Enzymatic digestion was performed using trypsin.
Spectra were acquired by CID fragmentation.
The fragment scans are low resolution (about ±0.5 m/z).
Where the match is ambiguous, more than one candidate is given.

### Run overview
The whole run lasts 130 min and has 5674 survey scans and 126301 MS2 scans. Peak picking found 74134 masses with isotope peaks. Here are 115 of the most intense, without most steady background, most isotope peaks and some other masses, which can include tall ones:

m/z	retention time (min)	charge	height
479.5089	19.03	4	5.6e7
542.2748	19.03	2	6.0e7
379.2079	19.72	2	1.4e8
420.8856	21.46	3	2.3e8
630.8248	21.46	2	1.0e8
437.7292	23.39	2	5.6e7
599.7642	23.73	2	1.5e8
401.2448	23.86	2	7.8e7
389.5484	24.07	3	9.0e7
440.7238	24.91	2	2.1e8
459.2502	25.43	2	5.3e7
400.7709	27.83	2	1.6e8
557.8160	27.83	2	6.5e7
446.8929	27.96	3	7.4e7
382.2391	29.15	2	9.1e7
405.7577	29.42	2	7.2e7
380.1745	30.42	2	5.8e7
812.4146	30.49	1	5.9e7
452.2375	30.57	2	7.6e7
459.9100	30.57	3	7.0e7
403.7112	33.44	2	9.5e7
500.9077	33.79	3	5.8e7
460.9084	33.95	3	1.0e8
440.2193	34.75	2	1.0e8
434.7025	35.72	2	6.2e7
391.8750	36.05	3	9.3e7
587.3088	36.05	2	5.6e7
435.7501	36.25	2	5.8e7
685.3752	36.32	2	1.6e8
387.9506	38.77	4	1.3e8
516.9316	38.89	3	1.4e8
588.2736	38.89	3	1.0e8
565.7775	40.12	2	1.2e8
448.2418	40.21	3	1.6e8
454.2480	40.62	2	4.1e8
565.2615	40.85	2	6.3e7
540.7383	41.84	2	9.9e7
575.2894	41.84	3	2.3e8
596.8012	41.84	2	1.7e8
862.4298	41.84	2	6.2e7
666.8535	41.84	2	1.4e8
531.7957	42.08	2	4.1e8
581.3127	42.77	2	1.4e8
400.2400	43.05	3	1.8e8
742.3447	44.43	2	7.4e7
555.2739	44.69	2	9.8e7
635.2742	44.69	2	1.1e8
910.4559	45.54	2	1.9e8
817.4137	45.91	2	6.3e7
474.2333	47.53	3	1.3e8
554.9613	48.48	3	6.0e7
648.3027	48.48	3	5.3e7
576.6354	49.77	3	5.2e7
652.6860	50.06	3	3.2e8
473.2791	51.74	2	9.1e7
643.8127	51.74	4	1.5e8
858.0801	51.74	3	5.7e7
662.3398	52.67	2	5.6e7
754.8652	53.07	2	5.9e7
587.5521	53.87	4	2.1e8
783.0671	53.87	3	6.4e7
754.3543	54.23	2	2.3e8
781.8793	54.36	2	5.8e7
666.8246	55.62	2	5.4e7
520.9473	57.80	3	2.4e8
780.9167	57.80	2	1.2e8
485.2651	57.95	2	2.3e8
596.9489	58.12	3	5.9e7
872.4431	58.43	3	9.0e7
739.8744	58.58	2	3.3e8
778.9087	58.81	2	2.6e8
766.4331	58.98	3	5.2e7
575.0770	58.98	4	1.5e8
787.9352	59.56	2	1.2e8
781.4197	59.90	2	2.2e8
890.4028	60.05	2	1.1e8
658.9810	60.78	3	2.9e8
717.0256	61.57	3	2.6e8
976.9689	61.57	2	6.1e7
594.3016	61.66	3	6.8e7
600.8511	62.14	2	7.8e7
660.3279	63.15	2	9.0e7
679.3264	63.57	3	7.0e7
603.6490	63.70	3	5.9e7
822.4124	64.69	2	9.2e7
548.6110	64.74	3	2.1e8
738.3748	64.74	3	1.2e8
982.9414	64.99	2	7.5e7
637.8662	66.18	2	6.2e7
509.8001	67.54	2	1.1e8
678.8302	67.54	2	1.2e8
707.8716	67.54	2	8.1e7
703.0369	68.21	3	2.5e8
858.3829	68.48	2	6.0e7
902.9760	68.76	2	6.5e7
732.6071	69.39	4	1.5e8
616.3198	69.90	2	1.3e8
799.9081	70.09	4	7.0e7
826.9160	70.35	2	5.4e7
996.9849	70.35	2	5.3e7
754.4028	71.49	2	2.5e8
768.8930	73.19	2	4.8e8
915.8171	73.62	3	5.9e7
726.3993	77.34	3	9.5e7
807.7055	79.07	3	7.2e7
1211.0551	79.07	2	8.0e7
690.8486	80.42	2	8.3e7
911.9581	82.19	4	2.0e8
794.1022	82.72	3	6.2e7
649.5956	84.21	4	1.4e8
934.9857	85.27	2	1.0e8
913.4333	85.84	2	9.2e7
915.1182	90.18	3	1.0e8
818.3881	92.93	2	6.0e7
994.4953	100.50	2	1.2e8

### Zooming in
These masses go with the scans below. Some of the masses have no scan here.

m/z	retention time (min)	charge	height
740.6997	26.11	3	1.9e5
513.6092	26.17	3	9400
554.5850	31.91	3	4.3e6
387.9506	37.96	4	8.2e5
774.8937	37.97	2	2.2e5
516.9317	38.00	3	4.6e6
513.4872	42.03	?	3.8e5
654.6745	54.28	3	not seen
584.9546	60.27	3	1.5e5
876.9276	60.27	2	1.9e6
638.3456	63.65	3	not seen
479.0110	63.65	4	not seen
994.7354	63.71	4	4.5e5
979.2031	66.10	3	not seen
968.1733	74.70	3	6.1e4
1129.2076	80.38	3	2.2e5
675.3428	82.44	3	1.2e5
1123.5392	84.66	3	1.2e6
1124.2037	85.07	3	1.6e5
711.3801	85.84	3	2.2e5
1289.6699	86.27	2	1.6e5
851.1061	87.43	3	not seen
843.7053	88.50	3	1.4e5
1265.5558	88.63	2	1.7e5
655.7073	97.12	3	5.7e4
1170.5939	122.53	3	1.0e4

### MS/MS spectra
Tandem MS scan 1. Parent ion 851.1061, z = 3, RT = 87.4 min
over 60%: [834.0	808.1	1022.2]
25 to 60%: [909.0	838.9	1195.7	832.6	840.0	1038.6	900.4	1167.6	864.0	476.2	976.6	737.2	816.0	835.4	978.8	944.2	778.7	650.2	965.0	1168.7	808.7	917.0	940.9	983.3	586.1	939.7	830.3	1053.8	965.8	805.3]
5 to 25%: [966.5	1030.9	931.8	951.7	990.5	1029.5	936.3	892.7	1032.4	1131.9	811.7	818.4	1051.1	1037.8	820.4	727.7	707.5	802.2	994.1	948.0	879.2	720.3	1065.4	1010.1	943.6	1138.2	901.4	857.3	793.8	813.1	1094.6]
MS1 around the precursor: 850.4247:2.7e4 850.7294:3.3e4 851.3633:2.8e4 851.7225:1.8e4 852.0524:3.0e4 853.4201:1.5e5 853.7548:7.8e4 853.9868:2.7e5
Fragment assignments: {"y24++": 1167.6, "b19++": 900.4, "b22++": 1051.1}
Peptide call: DTVTTGLTGALNVAKGTAQMGIDTSK as its M+1 isotope
Estimated confidence: 50%
Runners-up: none

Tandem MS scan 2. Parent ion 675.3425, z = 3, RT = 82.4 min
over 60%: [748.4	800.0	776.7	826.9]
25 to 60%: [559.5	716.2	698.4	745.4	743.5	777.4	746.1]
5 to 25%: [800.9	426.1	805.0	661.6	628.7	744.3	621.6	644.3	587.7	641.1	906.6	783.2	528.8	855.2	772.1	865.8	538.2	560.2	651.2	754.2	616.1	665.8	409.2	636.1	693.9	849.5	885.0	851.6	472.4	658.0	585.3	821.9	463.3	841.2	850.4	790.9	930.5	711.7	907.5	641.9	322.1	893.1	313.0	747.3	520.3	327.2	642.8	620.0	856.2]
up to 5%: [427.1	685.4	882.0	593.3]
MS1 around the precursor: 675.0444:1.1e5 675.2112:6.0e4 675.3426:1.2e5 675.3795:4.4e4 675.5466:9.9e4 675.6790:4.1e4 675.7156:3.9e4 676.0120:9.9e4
Fragment assignments: {"y2": 322.1, "y3": 409.2, "y4": 538.2, "y5": 651.2, "y6": 754.2, "y7": 855.2, "y14++": 800.0, "y15++": 849.5, "y16++": 885.0, "b4": 327.2, "b5": 426.1, "b11++": 528.8, "b13++": 636.1, "b5 iso1": 427.1, "y7 iso1": 856.2}
Peptide call: AAIAVPSAPYDITCLESFR
Estimated confidence: 99%
Runners-up: none

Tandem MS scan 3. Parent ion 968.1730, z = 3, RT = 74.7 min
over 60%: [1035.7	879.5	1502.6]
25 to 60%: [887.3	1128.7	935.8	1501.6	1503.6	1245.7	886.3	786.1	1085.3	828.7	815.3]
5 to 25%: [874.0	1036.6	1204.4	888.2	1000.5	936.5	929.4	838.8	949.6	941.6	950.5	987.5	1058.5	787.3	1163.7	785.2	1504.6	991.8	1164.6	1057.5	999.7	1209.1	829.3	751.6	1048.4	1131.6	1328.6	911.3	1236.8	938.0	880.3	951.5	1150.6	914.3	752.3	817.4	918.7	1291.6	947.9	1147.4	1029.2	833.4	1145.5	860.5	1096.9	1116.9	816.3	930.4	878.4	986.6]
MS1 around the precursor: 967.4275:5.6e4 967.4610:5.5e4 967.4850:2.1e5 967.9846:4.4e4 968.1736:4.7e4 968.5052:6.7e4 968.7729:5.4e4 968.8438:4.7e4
Fragment assignments: {"y9": 1058.5, "y16++": 879.5, "y17++": 935.8, "y19++": 1035.7, "y20++": 1085.3, "y21++": 1128.7, "y23++": 1245.7, "b8": 833.4, "b11": 1145.5, "b17++": 887.3, "y12-NH3": 1328.6}
Peptide call: AVEIYASVAQLTPVDSEALENEANKIK
Estimated confidence: 90%
Runners-up: none

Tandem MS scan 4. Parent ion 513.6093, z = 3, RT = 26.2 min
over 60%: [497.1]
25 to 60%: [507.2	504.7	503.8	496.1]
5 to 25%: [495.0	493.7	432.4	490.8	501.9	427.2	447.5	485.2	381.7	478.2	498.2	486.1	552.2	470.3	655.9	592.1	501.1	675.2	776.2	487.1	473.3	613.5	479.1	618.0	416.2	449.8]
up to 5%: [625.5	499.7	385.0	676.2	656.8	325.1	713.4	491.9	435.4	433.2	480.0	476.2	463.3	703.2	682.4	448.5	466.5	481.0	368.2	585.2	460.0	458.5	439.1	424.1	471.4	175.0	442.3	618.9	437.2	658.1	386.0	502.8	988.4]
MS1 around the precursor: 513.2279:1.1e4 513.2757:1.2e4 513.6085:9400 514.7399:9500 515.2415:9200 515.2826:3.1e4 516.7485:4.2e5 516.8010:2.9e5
Fragment assignments: {"y1": 175.0, "y6": 675.2, "y7": 776.2, "y9++": 493.7, "y12++": 655.9, "b4": 424.1, "b5": 552.2, "b7++": 381.7, "b8++": 432.4, "precursor-H2O+++": 507.2}
Peptide call: RAPVQPLTGDQAER as its M+1 isotope
Estimated confidence: 99%
Runners-up: none

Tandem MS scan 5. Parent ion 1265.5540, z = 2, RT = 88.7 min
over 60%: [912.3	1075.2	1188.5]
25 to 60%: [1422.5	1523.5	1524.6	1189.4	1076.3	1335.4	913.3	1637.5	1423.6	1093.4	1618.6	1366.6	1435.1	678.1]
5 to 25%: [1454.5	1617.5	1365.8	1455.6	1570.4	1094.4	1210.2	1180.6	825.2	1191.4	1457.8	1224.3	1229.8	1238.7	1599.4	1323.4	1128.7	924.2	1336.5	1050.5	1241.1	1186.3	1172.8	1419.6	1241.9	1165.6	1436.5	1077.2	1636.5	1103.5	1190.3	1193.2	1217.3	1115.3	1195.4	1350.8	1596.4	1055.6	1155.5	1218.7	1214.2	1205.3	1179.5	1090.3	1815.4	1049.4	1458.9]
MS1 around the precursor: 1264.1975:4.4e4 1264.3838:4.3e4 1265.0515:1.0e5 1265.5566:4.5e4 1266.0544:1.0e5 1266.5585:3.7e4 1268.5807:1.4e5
Fragment assignments: {"y6": 825.2, "y7": 912.3, "y8": 1075.2, "y9": 1188.5, "y10": 1335.4, "y11": 1422.5, "y12": 1523.5, "y13": 1636.5, "b13": 1454.5, "b14": 1617.5, "b10-NH3": 1090.3, "b12-H2O": 1323.4, "b13-H2O": 1436.5, "b6 or y5": 678.1, "y7 iso1": 913.3, "y8 iso1": 1076.3, "y9 iso1": 1189.4, "y10 iso1": 1336.5, "y11 iso1": 1423.6, "b13 iso1": 1455.6, "y12 iso1": 1524.6}
Peptide call: SLDDSC[Carbamidomethyl]SQLTSFLYSFC[Carbamidomethyl]QQSR as its M+1 isotope
Estimated confidence: 85%
Runners-up: none

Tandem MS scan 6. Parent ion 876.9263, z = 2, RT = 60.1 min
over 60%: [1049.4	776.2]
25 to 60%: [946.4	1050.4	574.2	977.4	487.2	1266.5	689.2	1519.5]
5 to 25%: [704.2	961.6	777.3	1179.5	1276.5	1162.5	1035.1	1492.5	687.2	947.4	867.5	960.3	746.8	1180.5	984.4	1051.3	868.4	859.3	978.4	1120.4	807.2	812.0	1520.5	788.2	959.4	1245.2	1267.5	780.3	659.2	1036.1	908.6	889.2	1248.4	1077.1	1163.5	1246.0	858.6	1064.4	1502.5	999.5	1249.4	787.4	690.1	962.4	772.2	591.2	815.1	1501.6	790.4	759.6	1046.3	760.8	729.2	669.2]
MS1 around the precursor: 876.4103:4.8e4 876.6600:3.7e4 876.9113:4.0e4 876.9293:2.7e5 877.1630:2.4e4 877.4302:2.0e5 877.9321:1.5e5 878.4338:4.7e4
Fragment assignments: {"y5": 487.2, "y6": 574.2, "y7": 689.2, "y8": 776.2, "y9": 889.2, "y10": 946.4, "y11": 1049.4, "y12": 1162.5, "y13": 1276.5, "y15": 1492.5, "y15++": 746.8, "b5": 591.2, "b6": 704.2, "b7": 807.2, "b9": 977.4, "b10": 1064.4, "b11": 1179.5, "b12": 1266.5, "b15": 1519.5, "b6-NH3": 687.2, "b7-NH3": 790.4, "b9-H2O": 959.4, "b9-NH3": 960.3, "b10-H2O": 1046.3, "b12-H2O": 1248.4, "b15-H2O": 1501.6, "b15-NH3": 1502.5, "y7 iso1": 690.1, "y8 iso1": 777.3, "y10 iso1": 947.4, "b9 iso1": 978.4, "y11 iso1": 1050.4, "y12 iso1": 1163.5, "b11 iso1": 1180.5, "b12 iso1": 1267.5, "b15 iso1": 1520.5}
Peptide call: IFSENICGLSDSPGVSK
Estimated confidence: 99%
Runners-up: none

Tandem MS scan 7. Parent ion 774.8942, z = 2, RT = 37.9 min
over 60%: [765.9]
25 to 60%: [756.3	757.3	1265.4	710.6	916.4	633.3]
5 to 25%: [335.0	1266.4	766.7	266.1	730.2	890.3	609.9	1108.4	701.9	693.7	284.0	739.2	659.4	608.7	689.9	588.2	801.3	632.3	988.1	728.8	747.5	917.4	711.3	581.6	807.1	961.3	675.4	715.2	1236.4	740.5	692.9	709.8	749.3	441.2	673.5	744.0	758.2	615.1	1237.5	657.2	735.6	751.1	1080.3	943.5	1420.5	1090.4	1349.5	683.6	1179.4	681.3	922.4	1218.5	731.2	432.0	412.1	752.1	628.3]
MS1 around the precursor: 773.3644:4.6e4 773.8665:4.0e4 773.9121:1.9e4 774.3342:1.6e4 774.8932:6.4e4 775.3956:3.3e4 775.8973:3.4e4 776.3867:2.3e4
Fragment assignments: {"y2": 284.0, "y8": 890.3, "y9": 961.3, "y10": 1108.4, "y11": 1179.4, "y12": 1236.4, "y13": 1349.5, "y13++": 675.4, "y14": 1420.5, "y14++": 710.6, "b5": 441.2, "b6": 588.2, "b8": 730.2, "b9": 801.3, "b10": 916.4, "b13": 1265.4, "y2-H2O": 266.1, "y5-H2O": 615.1, "y10-H2O": 1090.4, "y12-H2O": 1218.5, "y5 or b13++": 633.3, "b14++ or y14-H2O++": 701.9, "precursor-H2O++": 765.9, "b10 iso1": 917.4, "y12 iso1": 1237.5, "b13 iso1": 1266.4}
Peptide call: KAIGAFAAADSFDHK
Estimated confidence: 99%
Runners-up: none

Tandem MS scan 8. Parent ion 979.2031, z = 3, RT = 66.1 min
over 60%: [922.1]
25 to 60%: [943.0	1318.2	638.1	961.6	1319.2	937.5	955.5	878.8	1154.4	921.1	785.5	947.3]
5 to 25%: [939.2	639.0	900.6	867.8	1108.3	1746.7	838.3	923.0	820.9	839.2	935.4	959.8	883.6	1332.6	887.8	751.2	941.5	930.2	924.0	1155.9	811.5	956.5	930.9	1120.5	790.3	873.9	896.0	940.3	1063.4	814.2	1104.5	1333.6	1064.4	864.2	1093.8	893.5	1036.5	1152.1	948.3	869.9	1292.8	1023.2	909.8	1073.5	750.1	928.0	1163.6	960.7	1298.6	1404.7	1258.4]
Fragment assignments: {"y8": 790.3, "y11": 1063.4, "y14": 1332.6, "y24++": 1108.3, "y29++": 1404.7, "b18++": 887.8, "b19++": 937.5, "b21++": 1023.2, "b22++": 1073.5, "b18-H2O++": 878.8, "y14 iso1": 1333.6}
Peptide call: KNMLFSGTNIAAGKAVGIVATTGVSTEIGK
Estimated confidence: 90%
Runners-up: none

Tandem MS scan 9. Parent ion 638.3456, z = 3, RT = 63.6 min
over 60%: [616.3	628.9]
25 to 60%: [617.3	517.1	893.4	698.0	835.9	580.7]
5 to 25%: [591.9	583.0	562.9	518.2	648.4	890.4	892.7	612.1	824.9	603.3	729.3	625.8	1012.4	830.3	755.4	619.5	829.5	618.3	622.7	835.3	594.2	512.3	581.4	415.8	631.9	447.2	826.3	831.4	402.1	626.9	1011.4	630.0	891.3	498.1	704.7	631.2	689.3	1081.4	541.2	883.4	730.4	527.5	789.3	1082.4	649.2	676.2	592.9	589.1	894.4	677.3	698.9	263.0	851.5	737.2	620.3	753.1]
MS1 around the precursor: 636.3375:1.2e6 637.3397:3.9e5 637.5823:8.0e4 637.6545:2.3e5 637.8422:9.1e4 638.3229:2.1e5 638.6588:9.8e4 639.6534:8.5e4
Fragment assignments: {"y7": 789.3, "y8": 890.4, "y16++": 835.9, "y17++": 893.4, "b10++": 512.3, "b11++": 562.9, "b12++": 619.5, "y6 or b13++": 676.2, "y8 iso1": 891.3}
Peptide call: KN[Deamidated]GGLGHMNITLLSDITK
Estimated confidence: 30%
Runners-up: KNGGLGHMN[Deamidated]ITLLSDITK (10%)
Same sequence; the site is what is uncertain.

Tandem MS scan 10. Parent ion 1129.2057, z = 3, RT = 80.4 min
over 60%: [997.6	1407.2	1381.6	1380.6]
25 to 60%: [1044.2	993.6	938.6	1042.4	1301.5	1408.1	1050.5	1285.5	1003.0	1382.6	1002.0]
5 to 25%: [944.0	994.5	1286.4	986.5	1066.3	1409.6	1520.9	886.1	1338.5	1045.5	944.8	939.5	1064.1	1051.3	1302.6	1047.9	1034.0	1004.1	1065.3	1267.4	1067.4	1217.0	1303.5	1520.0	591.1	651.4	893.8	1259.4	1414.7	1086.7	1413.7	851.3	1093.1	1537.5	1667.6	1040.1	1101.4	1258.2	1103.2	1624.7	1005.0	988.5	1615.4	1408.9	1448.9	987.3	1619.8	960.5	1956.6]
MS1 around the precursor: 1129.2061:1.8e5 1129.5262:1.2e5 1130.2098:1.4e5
Fragment assignments: {"y10": 1101.4, "y12": 1285.5, "y13": 1413.7, "y16++": 886.1, "y25++": 1448.9, "y27+++": 1042.4, "b17++": 1050.5, "b7-H2O": 851.3, "b16++ or y9-H2O": 986.5, "y12 iso1": 1286.4}
Peptide call: FILDGWHEM[Oxidation]EPENPLFQPSPSMNNLVAQK as its M+1 isotope
Estimated confidence: 65%
Runners-up: none

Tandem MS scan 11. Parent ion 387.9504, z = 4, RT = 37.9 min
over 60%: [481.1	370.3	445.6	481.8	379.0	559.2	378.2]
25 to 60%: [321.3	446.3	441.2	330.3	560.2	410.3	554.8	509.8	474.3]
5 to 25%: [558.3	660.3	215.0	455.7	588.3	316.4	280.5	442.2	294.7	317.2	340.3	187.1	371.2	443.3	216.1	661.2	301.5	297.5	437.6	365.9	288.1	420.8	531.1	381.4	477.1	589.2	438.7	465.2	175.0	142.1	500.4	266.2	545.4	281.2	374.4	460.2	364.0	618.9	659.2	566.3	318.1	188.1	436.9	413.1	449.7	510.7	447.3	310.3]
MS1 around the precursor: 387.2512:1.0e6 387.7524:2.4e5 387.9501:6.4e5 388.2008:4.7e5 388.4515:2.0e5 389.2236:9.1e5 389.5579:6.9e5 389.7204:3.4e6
Fragment assignments: {"y7++": 410.3, "y8++": 445.6, "y9++": 481.1, "y10++": 554.8, "y12++": 618.9, "b4": 370.3, "b5": 441.2, "b6": 588.3, "b6++": 294.7, "b7": 659.2, "b7++": 330.3, "b8++": 365.9, "y2-H2O": 266.2, "y9+++ or b7-H2O++": 321.3, "b4 iso1": 371.2, "b5 iso1": 442.2, "b6 iso1": 589.2}
Peptide call: KAIGAFAAADSFDHK
Estimated confidence: 99%
Runners-up: none

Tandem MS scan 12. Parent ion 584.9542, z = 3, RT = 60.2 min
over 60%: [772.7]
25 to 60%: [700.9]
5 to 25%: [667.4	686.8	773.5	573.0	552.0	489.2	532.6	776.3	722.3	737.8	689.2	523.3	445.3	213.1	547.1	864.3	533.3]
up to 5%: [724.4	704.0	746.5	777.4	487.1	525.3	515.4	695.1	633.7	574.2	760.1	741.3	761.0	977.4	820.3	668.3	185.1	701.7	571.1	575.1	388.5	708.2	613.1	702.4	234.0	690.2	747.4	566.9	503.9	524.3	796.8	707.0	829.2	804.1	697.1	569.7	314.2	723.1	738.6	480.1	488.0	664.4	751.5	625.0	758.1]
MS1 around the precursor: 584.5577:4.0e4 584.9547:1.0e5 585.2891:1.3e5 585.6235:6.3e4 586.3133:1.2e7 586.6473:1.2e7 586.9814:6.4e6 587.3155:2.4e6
The same neutral mass as scan 6, at another charge and at about the same time. Recurring here: that scan's b9, y5, y7 and y8.
Fragment assignments: {"y2": 234.0, "y5": 487.1, "y7": 689.2, "y8": 776.3, "y8++": 388.5, "y9++": 445.3, "y16++": 820.3, "b8": 864.3, "b9": 977.4, "b10++": 532.6, "y5 iso1": 488.0, "y7 iso1": 690.2, "y8 iso1": 777.4}
Peptide call: IFSENICGLSDSPGVSK
Estimated confidence: 99%
Runners-up: none

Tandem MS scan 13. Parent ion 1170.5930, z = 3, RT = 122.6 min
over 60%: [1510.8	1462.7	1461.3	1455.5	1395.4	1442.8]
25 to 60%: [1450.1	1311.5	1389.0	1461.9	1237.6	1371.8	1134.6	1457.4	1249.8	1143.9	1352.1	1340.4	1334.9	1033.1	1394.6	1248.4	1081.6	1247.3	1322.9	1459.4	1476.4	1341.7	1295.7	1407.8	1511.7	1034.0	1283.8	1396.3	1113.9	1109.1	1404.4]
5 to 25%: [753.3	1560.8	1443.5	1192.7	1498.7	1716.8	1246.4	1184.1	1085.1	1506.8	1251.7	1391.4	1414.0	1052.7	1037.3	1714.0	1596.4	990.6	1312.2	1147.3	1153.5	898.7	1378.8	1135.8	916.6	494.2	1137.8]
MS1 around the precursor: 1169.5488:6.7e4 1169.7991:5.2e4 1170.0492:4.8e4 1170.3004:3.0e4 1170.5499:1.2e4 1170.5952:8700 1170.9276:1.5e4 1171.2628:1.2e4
Fragment assignments: none
Peptide call: no reliable match

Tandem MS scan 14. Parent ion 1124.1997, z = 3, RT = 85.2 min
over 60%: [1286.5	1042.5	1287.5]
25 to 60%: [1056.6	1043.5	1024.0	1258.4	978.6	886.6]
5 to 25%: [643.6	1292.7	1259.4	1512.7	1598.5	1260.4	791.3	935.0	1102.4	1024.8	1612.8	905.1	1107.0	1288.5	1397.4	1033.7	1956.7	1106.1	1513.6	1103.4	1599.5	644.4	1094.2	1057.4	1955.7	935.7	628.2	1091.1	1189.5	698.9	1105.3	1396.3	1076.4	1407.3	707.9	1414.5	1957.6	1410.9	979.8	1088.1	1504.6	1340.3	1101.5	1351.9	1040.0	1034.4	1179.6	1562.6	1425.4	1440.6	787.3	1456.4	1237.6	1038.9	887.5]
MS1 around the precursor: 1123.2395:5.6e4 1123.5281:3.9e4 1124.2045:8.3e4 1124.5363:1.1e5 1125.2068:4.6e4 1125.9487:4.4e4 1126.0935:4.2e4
Fragment assignments: {"y7": 787.3, "y10": 1102.4, "y11": 1189.5, "y12": 1286.5, "y13": 1414.5, "y13++": 707.9, "y16++": 886.6, "y19++": 1056.6, "b10": 1258.4, "b13": 1598.5, "b15++": 905.1, "b16": 1955.7, "b16++": 978.6, "b17++": 1042.5, "b18++": 1091.1, "b26++": 1512.7, "y10 iso1": 1103.4, "b10 iso1": 1259.4, "y12 iso1": 1287.5, "b13 iso1": 1599.5, "b16 iso1": 1956.7}
Peptide call: FILDGWHEMEPENPLFQPSPSMN[Deamidated]NLVAQK as its M+1 isotope
Estimated confidence: 85%
Runners-up: none

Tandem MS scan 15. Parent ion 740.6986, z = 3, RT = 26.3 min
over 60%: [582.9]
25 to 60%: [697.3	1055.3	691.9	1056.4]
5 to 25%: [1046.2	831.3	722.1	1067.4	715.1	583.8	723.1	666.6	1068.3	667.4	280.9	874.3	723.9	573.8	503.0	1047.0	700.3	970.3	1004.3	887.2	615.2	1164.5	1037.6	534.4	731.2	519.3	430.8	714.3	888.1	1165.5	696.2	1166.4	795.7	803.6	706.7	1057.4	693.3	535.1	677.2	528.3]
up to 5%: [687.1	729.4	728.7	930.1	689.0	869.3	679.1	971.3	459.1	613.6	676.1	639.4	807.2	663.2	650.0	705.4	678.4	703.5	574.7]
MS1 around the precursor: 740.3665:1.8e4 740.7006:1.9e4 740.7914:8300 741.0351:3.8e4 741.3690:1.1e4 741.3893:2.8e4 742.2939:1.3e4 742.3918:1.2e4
Fragment assignments: {"y5": 615.2, "y8": 970.3, "y9": 1067.4, "y9++": 534.4, "y10": 1164.5, "y10++": 582.9, "y12++": 666.6, "y19++": 1046.2, "b8": 887.2, "b10": 1055.3, "b10++": 528.3, "b19+++": 691.9, "b8-H2O": 869.3, "b10-H2O++": 519.3, "y16+++ or y10-H2O++": 573.8, "y8 iso1": 971.3, "b10 iso1": 1056.4, "y9 iso1": 1068.3, "y10 iso1": 1165.5}
Peptide call: KEENEVSAPAPPPEEPNKEK as its M+1 isotope
Estimated confidence: 90%
Runners-up: none

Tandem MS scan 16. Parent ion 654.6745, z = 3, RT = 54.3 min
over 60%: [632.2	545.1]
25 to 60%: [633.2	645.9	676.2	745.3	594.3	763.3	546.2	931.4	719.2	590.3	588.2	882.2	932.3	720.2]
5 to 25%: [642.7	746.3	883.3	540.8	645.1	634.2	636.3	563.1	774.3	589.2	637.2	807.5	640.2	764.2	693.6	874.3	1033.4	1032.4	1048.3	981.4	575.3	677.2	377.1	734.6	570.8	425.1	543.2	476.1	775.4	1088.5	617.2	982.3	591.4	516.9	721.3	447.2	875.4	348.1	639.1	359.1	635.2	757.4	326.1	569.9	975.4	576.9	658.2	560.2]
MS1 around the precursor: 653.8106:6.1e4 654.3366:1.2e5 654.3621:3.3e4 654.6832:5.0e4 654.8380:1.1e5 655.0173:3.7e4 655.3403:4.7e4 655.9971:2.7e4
Fragment assignments: {"y3": 348.1, "y4": 447.2, "y5": 575.3, "y8": 874.3, "y13++": 693.6, "b3": 377.1, "b4": 476.1, "b9": 975.4, "b10": 1088.5, "b10++": 545.1, "b11++": 594.3, "y7-H2O": 757.4, "b5-NH3": 560.2, "y8 iso1": 875.4}
Peptide call: FTQVTDSPVLVQ[Deamidated]AQVNSK
Estimated confidence: 55%
Runners-up: FTQVTDSPVLVQAQVNSK as its M+1 isotope (30%)
The 1 Da shift has two readings: isotope or deamidation.

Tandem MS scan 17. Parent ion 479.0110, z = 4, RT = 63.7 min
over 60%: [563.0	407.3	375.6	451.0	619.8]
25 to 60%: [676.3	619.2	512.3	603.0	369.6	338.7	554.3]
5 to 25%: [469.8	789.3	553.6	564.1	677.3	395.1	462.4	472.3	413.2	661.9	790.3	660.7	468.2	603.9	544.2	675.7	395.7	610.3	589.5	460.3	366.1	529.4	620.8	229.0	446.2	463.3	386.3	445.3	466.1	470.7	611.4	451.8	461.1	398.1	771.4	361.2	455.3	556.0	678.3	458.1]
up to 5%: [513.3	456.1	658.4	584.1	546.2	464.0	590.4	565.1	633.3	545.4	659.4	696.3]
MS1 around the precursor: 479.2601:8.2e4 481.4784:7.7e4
Fragment assignments: {"y3": 361.2, "y6": 676.3, "y6++": 338.7, "y7": 789.3, "y7++": 395.1, "b10++": 512.3, "b11+++": 375.6, "b12++": 619.2, "b12+++": 413.2, "b13++": 675.7, "b13+++": 451.0, "y7-H2O": 771.4, "b12-H2O++": 610.3, "b11++ or y5": 563.0, "y6 iso1": 677.3, "y7 iso1": 790.3}
Peptide call: KN[Deamidated]GGLGHMNITLLSDITK
Estimated confidence: 65%
Runners-up: KNGGLGHMN[Deamidated]ITLLSDITK (25%)
Same sequence; the site is what is uncertain.

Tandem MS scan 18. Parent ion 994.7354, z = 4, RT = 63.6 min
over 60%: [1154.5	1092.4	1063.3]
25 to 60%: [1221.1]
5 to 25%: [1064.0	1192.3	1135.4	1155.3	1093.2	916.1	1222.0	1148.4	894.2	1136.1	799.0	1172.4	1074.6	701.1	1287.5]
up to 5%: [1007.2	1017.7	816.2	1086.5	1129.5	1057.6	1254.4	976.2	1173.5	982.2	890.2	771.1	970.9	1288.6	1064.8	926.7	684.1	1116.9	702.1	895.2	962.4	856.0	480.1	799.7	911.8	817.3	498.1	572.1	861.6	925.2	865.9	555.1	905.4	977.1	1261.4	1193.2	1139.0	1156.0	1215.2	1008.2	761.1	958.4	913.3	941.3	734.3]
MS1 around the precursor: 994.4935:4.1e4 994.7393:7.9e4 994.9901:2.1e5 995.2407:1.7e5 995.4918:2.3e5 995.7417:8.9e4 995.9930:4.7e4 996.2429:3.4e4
Fragment assignments: {"y19++": 1017.7, "y20++": 1074.6, "y30+++": 1063.3, "y31+++": 1092.4, "y32+++": 1135.4, "y33+++": 1154.5, "y34+++": 1192.3, "y35+++": 1221.1, "y33-H2O+++": 1148.4}
Peptide call: EWSLGESPAGGEEQDKQNANSQLSTLFVEKPQTGSVK
Estimated confidence: 90%
Runners-up: none

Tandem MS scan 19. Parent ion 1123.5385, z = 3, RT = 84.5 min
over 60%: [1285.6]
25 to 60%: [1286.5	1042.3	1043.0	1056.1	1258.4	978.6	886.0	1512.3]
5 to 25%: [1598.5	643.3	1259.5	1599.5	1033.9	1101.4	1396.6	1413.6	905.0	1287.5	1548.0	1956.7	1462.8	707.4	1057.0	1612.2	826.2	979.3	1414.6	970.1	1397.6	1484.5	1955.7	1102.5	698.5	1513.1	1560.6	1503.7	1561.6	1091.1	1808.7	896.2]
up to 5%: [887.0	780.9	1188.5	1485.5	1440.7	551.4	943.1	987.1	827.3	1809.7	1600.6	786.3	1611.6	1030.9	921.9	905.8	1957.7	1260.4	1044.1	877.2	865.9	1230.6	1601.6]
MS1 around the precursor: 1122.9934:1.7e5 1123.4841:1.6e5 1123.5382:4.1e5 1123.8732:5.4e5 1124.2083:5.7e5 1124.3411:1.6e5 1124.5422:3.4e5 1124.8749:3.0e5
Fragment assignments: {"y7": 786.3, "y10": 1101.4, "y11": 1188.5, "y12": 1285.6, "y12++": 643.3, "y13": 1413.6, "y13++": 707.4, "y14": 1560.6, "y14++": 780.9, "y16++": 886.0, "y17++": 943.1, "y19++": 1056.1, "y25++": 1440.7, "b10": 1258.4, "b12": 1484.5, "b13": 1598.5, "b15": 1808.7, "b15++": 905.0, "b16": 1955.7, "b16++": 978.6, "b17++": 1042.3, "b18++": 1091.1, "b25++": 1462.8, "b26++": 1512.3, "b27++": 1548.0, "b28++": 1612.2, "y13-NH3": 1396.6, "b17-NH3++ or b17-H2O++": 1033.9, "y10 iso1": 1102.5, "b10 iso1": 1259.5, "y12 iso1": 1286.5, "y13-NH3 iso1": 1397.6, "y13 iso1": 1414.6, "b12 iso1": 1485.5, "y14 iso1": 1561.6, "b13 iso1": 1599.5, "b15 iso1": 1809.7, "b16 iso1": 1956.7}
Peptide call: FILDGWHEMEPENPLFQPSPSMNNLVAQK
Estimated confidence: 99%
Runners-up: none

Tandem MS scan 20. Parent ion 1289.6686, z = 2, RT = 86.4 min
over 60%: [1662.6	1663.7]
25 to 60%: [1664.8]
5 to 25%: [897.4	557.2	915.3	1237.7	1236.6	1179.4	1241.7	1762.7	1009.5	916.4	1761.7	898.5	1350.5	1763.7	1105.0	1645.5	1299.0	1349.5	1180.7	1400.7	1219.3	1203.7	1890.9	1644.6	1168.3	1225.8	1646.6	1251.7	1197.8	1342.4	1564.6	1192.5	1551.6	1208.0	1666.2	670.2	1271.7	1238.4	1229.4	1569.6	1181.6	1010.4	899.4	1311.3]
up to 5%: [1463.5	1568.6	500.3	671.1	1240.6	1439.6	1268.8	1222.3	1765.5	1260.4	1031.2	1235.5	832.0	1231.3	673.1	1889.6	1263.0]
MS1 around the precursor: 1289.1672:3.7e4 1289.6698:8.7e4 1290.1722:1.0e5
Fragment assignments: {"y9": 1009.5, "y11": 1179.4, "y12": 1236.6, "y13": 1349.5, "y16": 1662.6, "y16++": 832.0, "y17": 1761.7, "y18": 1890.9, "y20++": 1031.2, "y21++": 1105.0, "b12": 1229.4, "b13": 1342.4, "y12-NH3": 1219.3, "y16-H2O": 1644.6, "y16-NH3": 1645.5, "b5-H2O": 500.3, "b6-H2O": 557.2, "b7-H2O": 670.2, "b15-NH3": 1439.6, "b16-H2O": 1551.6, "y9 iso1": 1010.4, "y16-NH3 iso1": 1646.6, "y16 iso1": 1663.7, "y17 iso1": 1762.7}
Peptide call: ELGAFGLQ[Deamidated]VPSELGGLGLSNTQYAR
Estimated confidence: 30%
Runners-up: ELGAFGLQVPSELGGLGLSNTQYAR as its M+1 isotope (30%)

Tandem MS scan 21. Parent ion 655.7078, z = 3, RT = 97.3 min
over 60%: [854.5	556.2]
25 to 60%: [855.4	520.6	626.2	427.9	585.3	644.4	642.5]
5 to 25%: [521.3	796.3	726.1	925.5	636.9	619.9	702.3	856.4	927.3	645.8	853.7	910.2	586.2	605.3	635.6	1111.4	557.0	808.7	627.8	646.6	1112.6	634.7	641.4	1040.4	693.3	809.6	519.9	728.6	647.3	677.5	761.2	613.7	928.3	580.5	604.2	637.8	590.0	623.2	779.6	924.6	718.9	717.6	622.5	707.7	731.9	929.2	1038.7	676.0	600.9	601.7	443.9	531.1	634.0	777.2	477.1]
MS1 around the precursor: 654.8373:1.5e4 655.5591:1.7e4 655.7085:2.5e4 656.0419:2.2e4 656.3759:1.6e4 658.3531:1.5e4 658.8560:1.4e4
Fragment assignments: {"y6": 644.4, "y8": 854.5, "y8++": 427.9, "y9": 925.5, "y10": 1038.7, "y10++": 519.9, "y11++": 585.3, "y12++": 634.7, "b7": 796.3, "b8": 927.3, "b9": 1040.4, "b9++": 520.6, "b10": 1111.4, "b10++": 556.2, "b14++": 761.2, "b16++": 853.7, "b17++": 910.2, "y8 iso1": 855.4, "b8 iso1": 928.3}
Peptide call: IN[Deamidated]QDPQVMLAPLISIALK
Estimated confidence: 40%
Runners-up: INQDPQ[Deamidated]VMLAPLISIALK (25%); INQ[Deamidated]DPQVMLAPLISIALK (20%)
Same sequence; the site is what is uncertain.

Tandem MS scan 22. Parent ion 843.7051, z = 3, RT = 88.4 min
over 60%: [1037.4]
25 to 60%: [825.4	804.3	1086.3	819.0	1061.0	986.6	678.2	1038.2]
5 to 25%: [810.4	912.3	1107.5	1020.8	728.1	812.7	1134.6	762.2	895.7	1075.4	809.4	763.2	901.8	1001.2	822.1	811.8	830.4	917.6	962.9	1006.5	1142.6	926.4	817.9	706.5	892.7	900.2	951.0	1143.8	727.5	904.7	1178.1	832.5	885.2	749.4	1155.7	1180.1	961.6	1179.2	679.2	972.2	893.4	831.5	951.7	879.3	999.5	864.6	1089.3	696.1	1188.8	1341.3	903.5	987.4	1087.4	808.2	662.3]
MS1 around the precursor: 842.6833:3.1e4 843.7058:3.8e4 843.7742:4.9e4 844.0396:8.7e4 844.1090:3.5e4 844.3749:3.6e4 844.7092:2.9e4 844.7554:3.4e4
Fragment assignments: {"y6": 825.4, "y7": 912.3, "y8": 1075.4, "y13++": 819.0, "b13++": 728.1, "b14++": 809.4, "b19++": 1134.6, "b20++": 1178.1, "y5 or b6": 678.2, "y15++ or b16++": 926.4, "y18++ or b10": 1107.5}
Peptide call: SLDDSC[Carbamidomethyl]SQLTSFLYSFC[Carbamidomethyl]QQSR
Estimated confidence: 90%
Runners-up: none

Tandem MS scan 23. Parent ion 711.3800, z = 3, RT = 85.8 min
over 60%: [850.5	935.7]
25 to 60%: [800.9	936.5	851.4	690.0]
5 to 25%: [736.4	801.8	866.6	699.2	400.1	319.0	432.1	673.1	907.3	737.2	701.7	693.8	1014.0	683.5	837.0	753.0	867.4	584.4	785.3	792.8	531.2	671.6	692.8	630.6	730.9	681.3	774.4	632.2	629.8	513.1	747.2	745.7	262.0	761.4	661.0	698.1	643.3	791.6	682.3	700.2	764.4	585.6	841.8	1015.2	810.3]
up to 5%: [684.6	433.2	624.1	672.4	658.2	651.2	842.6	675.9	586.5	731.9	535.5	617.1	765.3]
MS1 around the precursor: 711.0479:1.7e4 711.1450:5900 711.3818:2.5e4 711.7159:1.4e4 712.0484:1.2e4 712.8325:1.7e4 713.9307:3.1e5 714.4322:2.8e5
Fragment assignments: {"y2": 262.0, "y3": 319.0, "y8++": 432.1, "y16++": 800.9, "y17++": 850.5, "b14++": 693.8, "b19++": 935.7, "y18++ or b18++": 907.3}
Peptide call: M[Oxidation]ATLVVNKLGAGVDSGRQGSR
Estimated confidence: 95%
Runners-up: none

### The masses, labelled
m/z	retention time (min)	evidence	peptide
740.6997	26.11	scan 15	KEENEVSAPAPPPEEPNKEK as its M+1 isotope
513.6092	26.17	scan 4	RAPVQPLTGDQAER as its M+1 isotope
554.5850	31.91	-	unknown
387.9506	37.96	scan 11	KAIGAFAAADSFDHK
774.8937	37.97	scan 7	KAIGAFAAADSFDHK
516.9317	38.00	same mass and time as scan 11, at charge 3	KAIGAFAAADSFDHK
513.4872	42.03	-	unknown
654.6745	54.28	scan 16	FTQVTDSPVLVQ[Deamidated]AQVNSK (uncertain)
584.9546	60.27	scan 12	IFSENICGLSDSPGVSK
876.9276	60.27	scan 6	IFSENICGLSDSPGVSK
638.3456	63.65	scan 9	KN[Deamidated]GGLGHMNITLLSDITK (only a guess)
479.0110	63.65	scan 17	KN[Deamidated]GGLGHMNITLLSDITK (site uncertain)
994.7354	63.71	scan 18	EWSLGESPAGGEEQDKQNANSQLSTLFVEKPQTGSVK
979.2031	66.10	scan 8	KNMLFSGTNIAAGKAVGIVATTGVSTEIGK
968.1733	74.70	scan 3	AVEIYASVAQLTPVDSEALENEANKIK
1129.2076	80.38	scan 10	FILDGWHEM[Oxidation]EPENPLFQPSPSMNNLVAQK as its M+1 isotope (uncertain)
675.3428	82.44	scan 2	AAIAVPSAPYDITCLESFR
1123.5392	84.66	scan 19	FILDGWHEMEPENPLFQPSPSMNNLVAQK
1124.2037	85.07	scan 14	FILDGWHEMEPENPLFQPSPSMN[Deamidated]NLVAQK as its M+1 isotope
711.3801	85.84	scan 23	M[Oxidation]ATLVVNKLGAGVDSGRQGSR
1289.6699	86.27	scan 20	ELGAFGLQ[Deamidated]VPSELGGLGLSNTQYAR (only a guess)
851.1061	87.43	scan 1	DTVTTGLTGALNVAKGTAQMGIDTSK as its M+1 isotope (uncertain)
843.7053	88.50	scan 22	SLDDSC[Carbamidomethyl]SQLTSFLYSFC[Carbamidomethyl]QQSR
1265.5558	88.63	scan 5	SLDDSC[Carbamidomethyl]SQLTSFLYSFC[Carbamidomethyl]QQSR as its M+1 isotope
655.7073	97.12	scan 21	IN[Deamidated]QDPQVMLAPLISIALK (site uncertain)
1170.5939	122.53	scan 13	unknown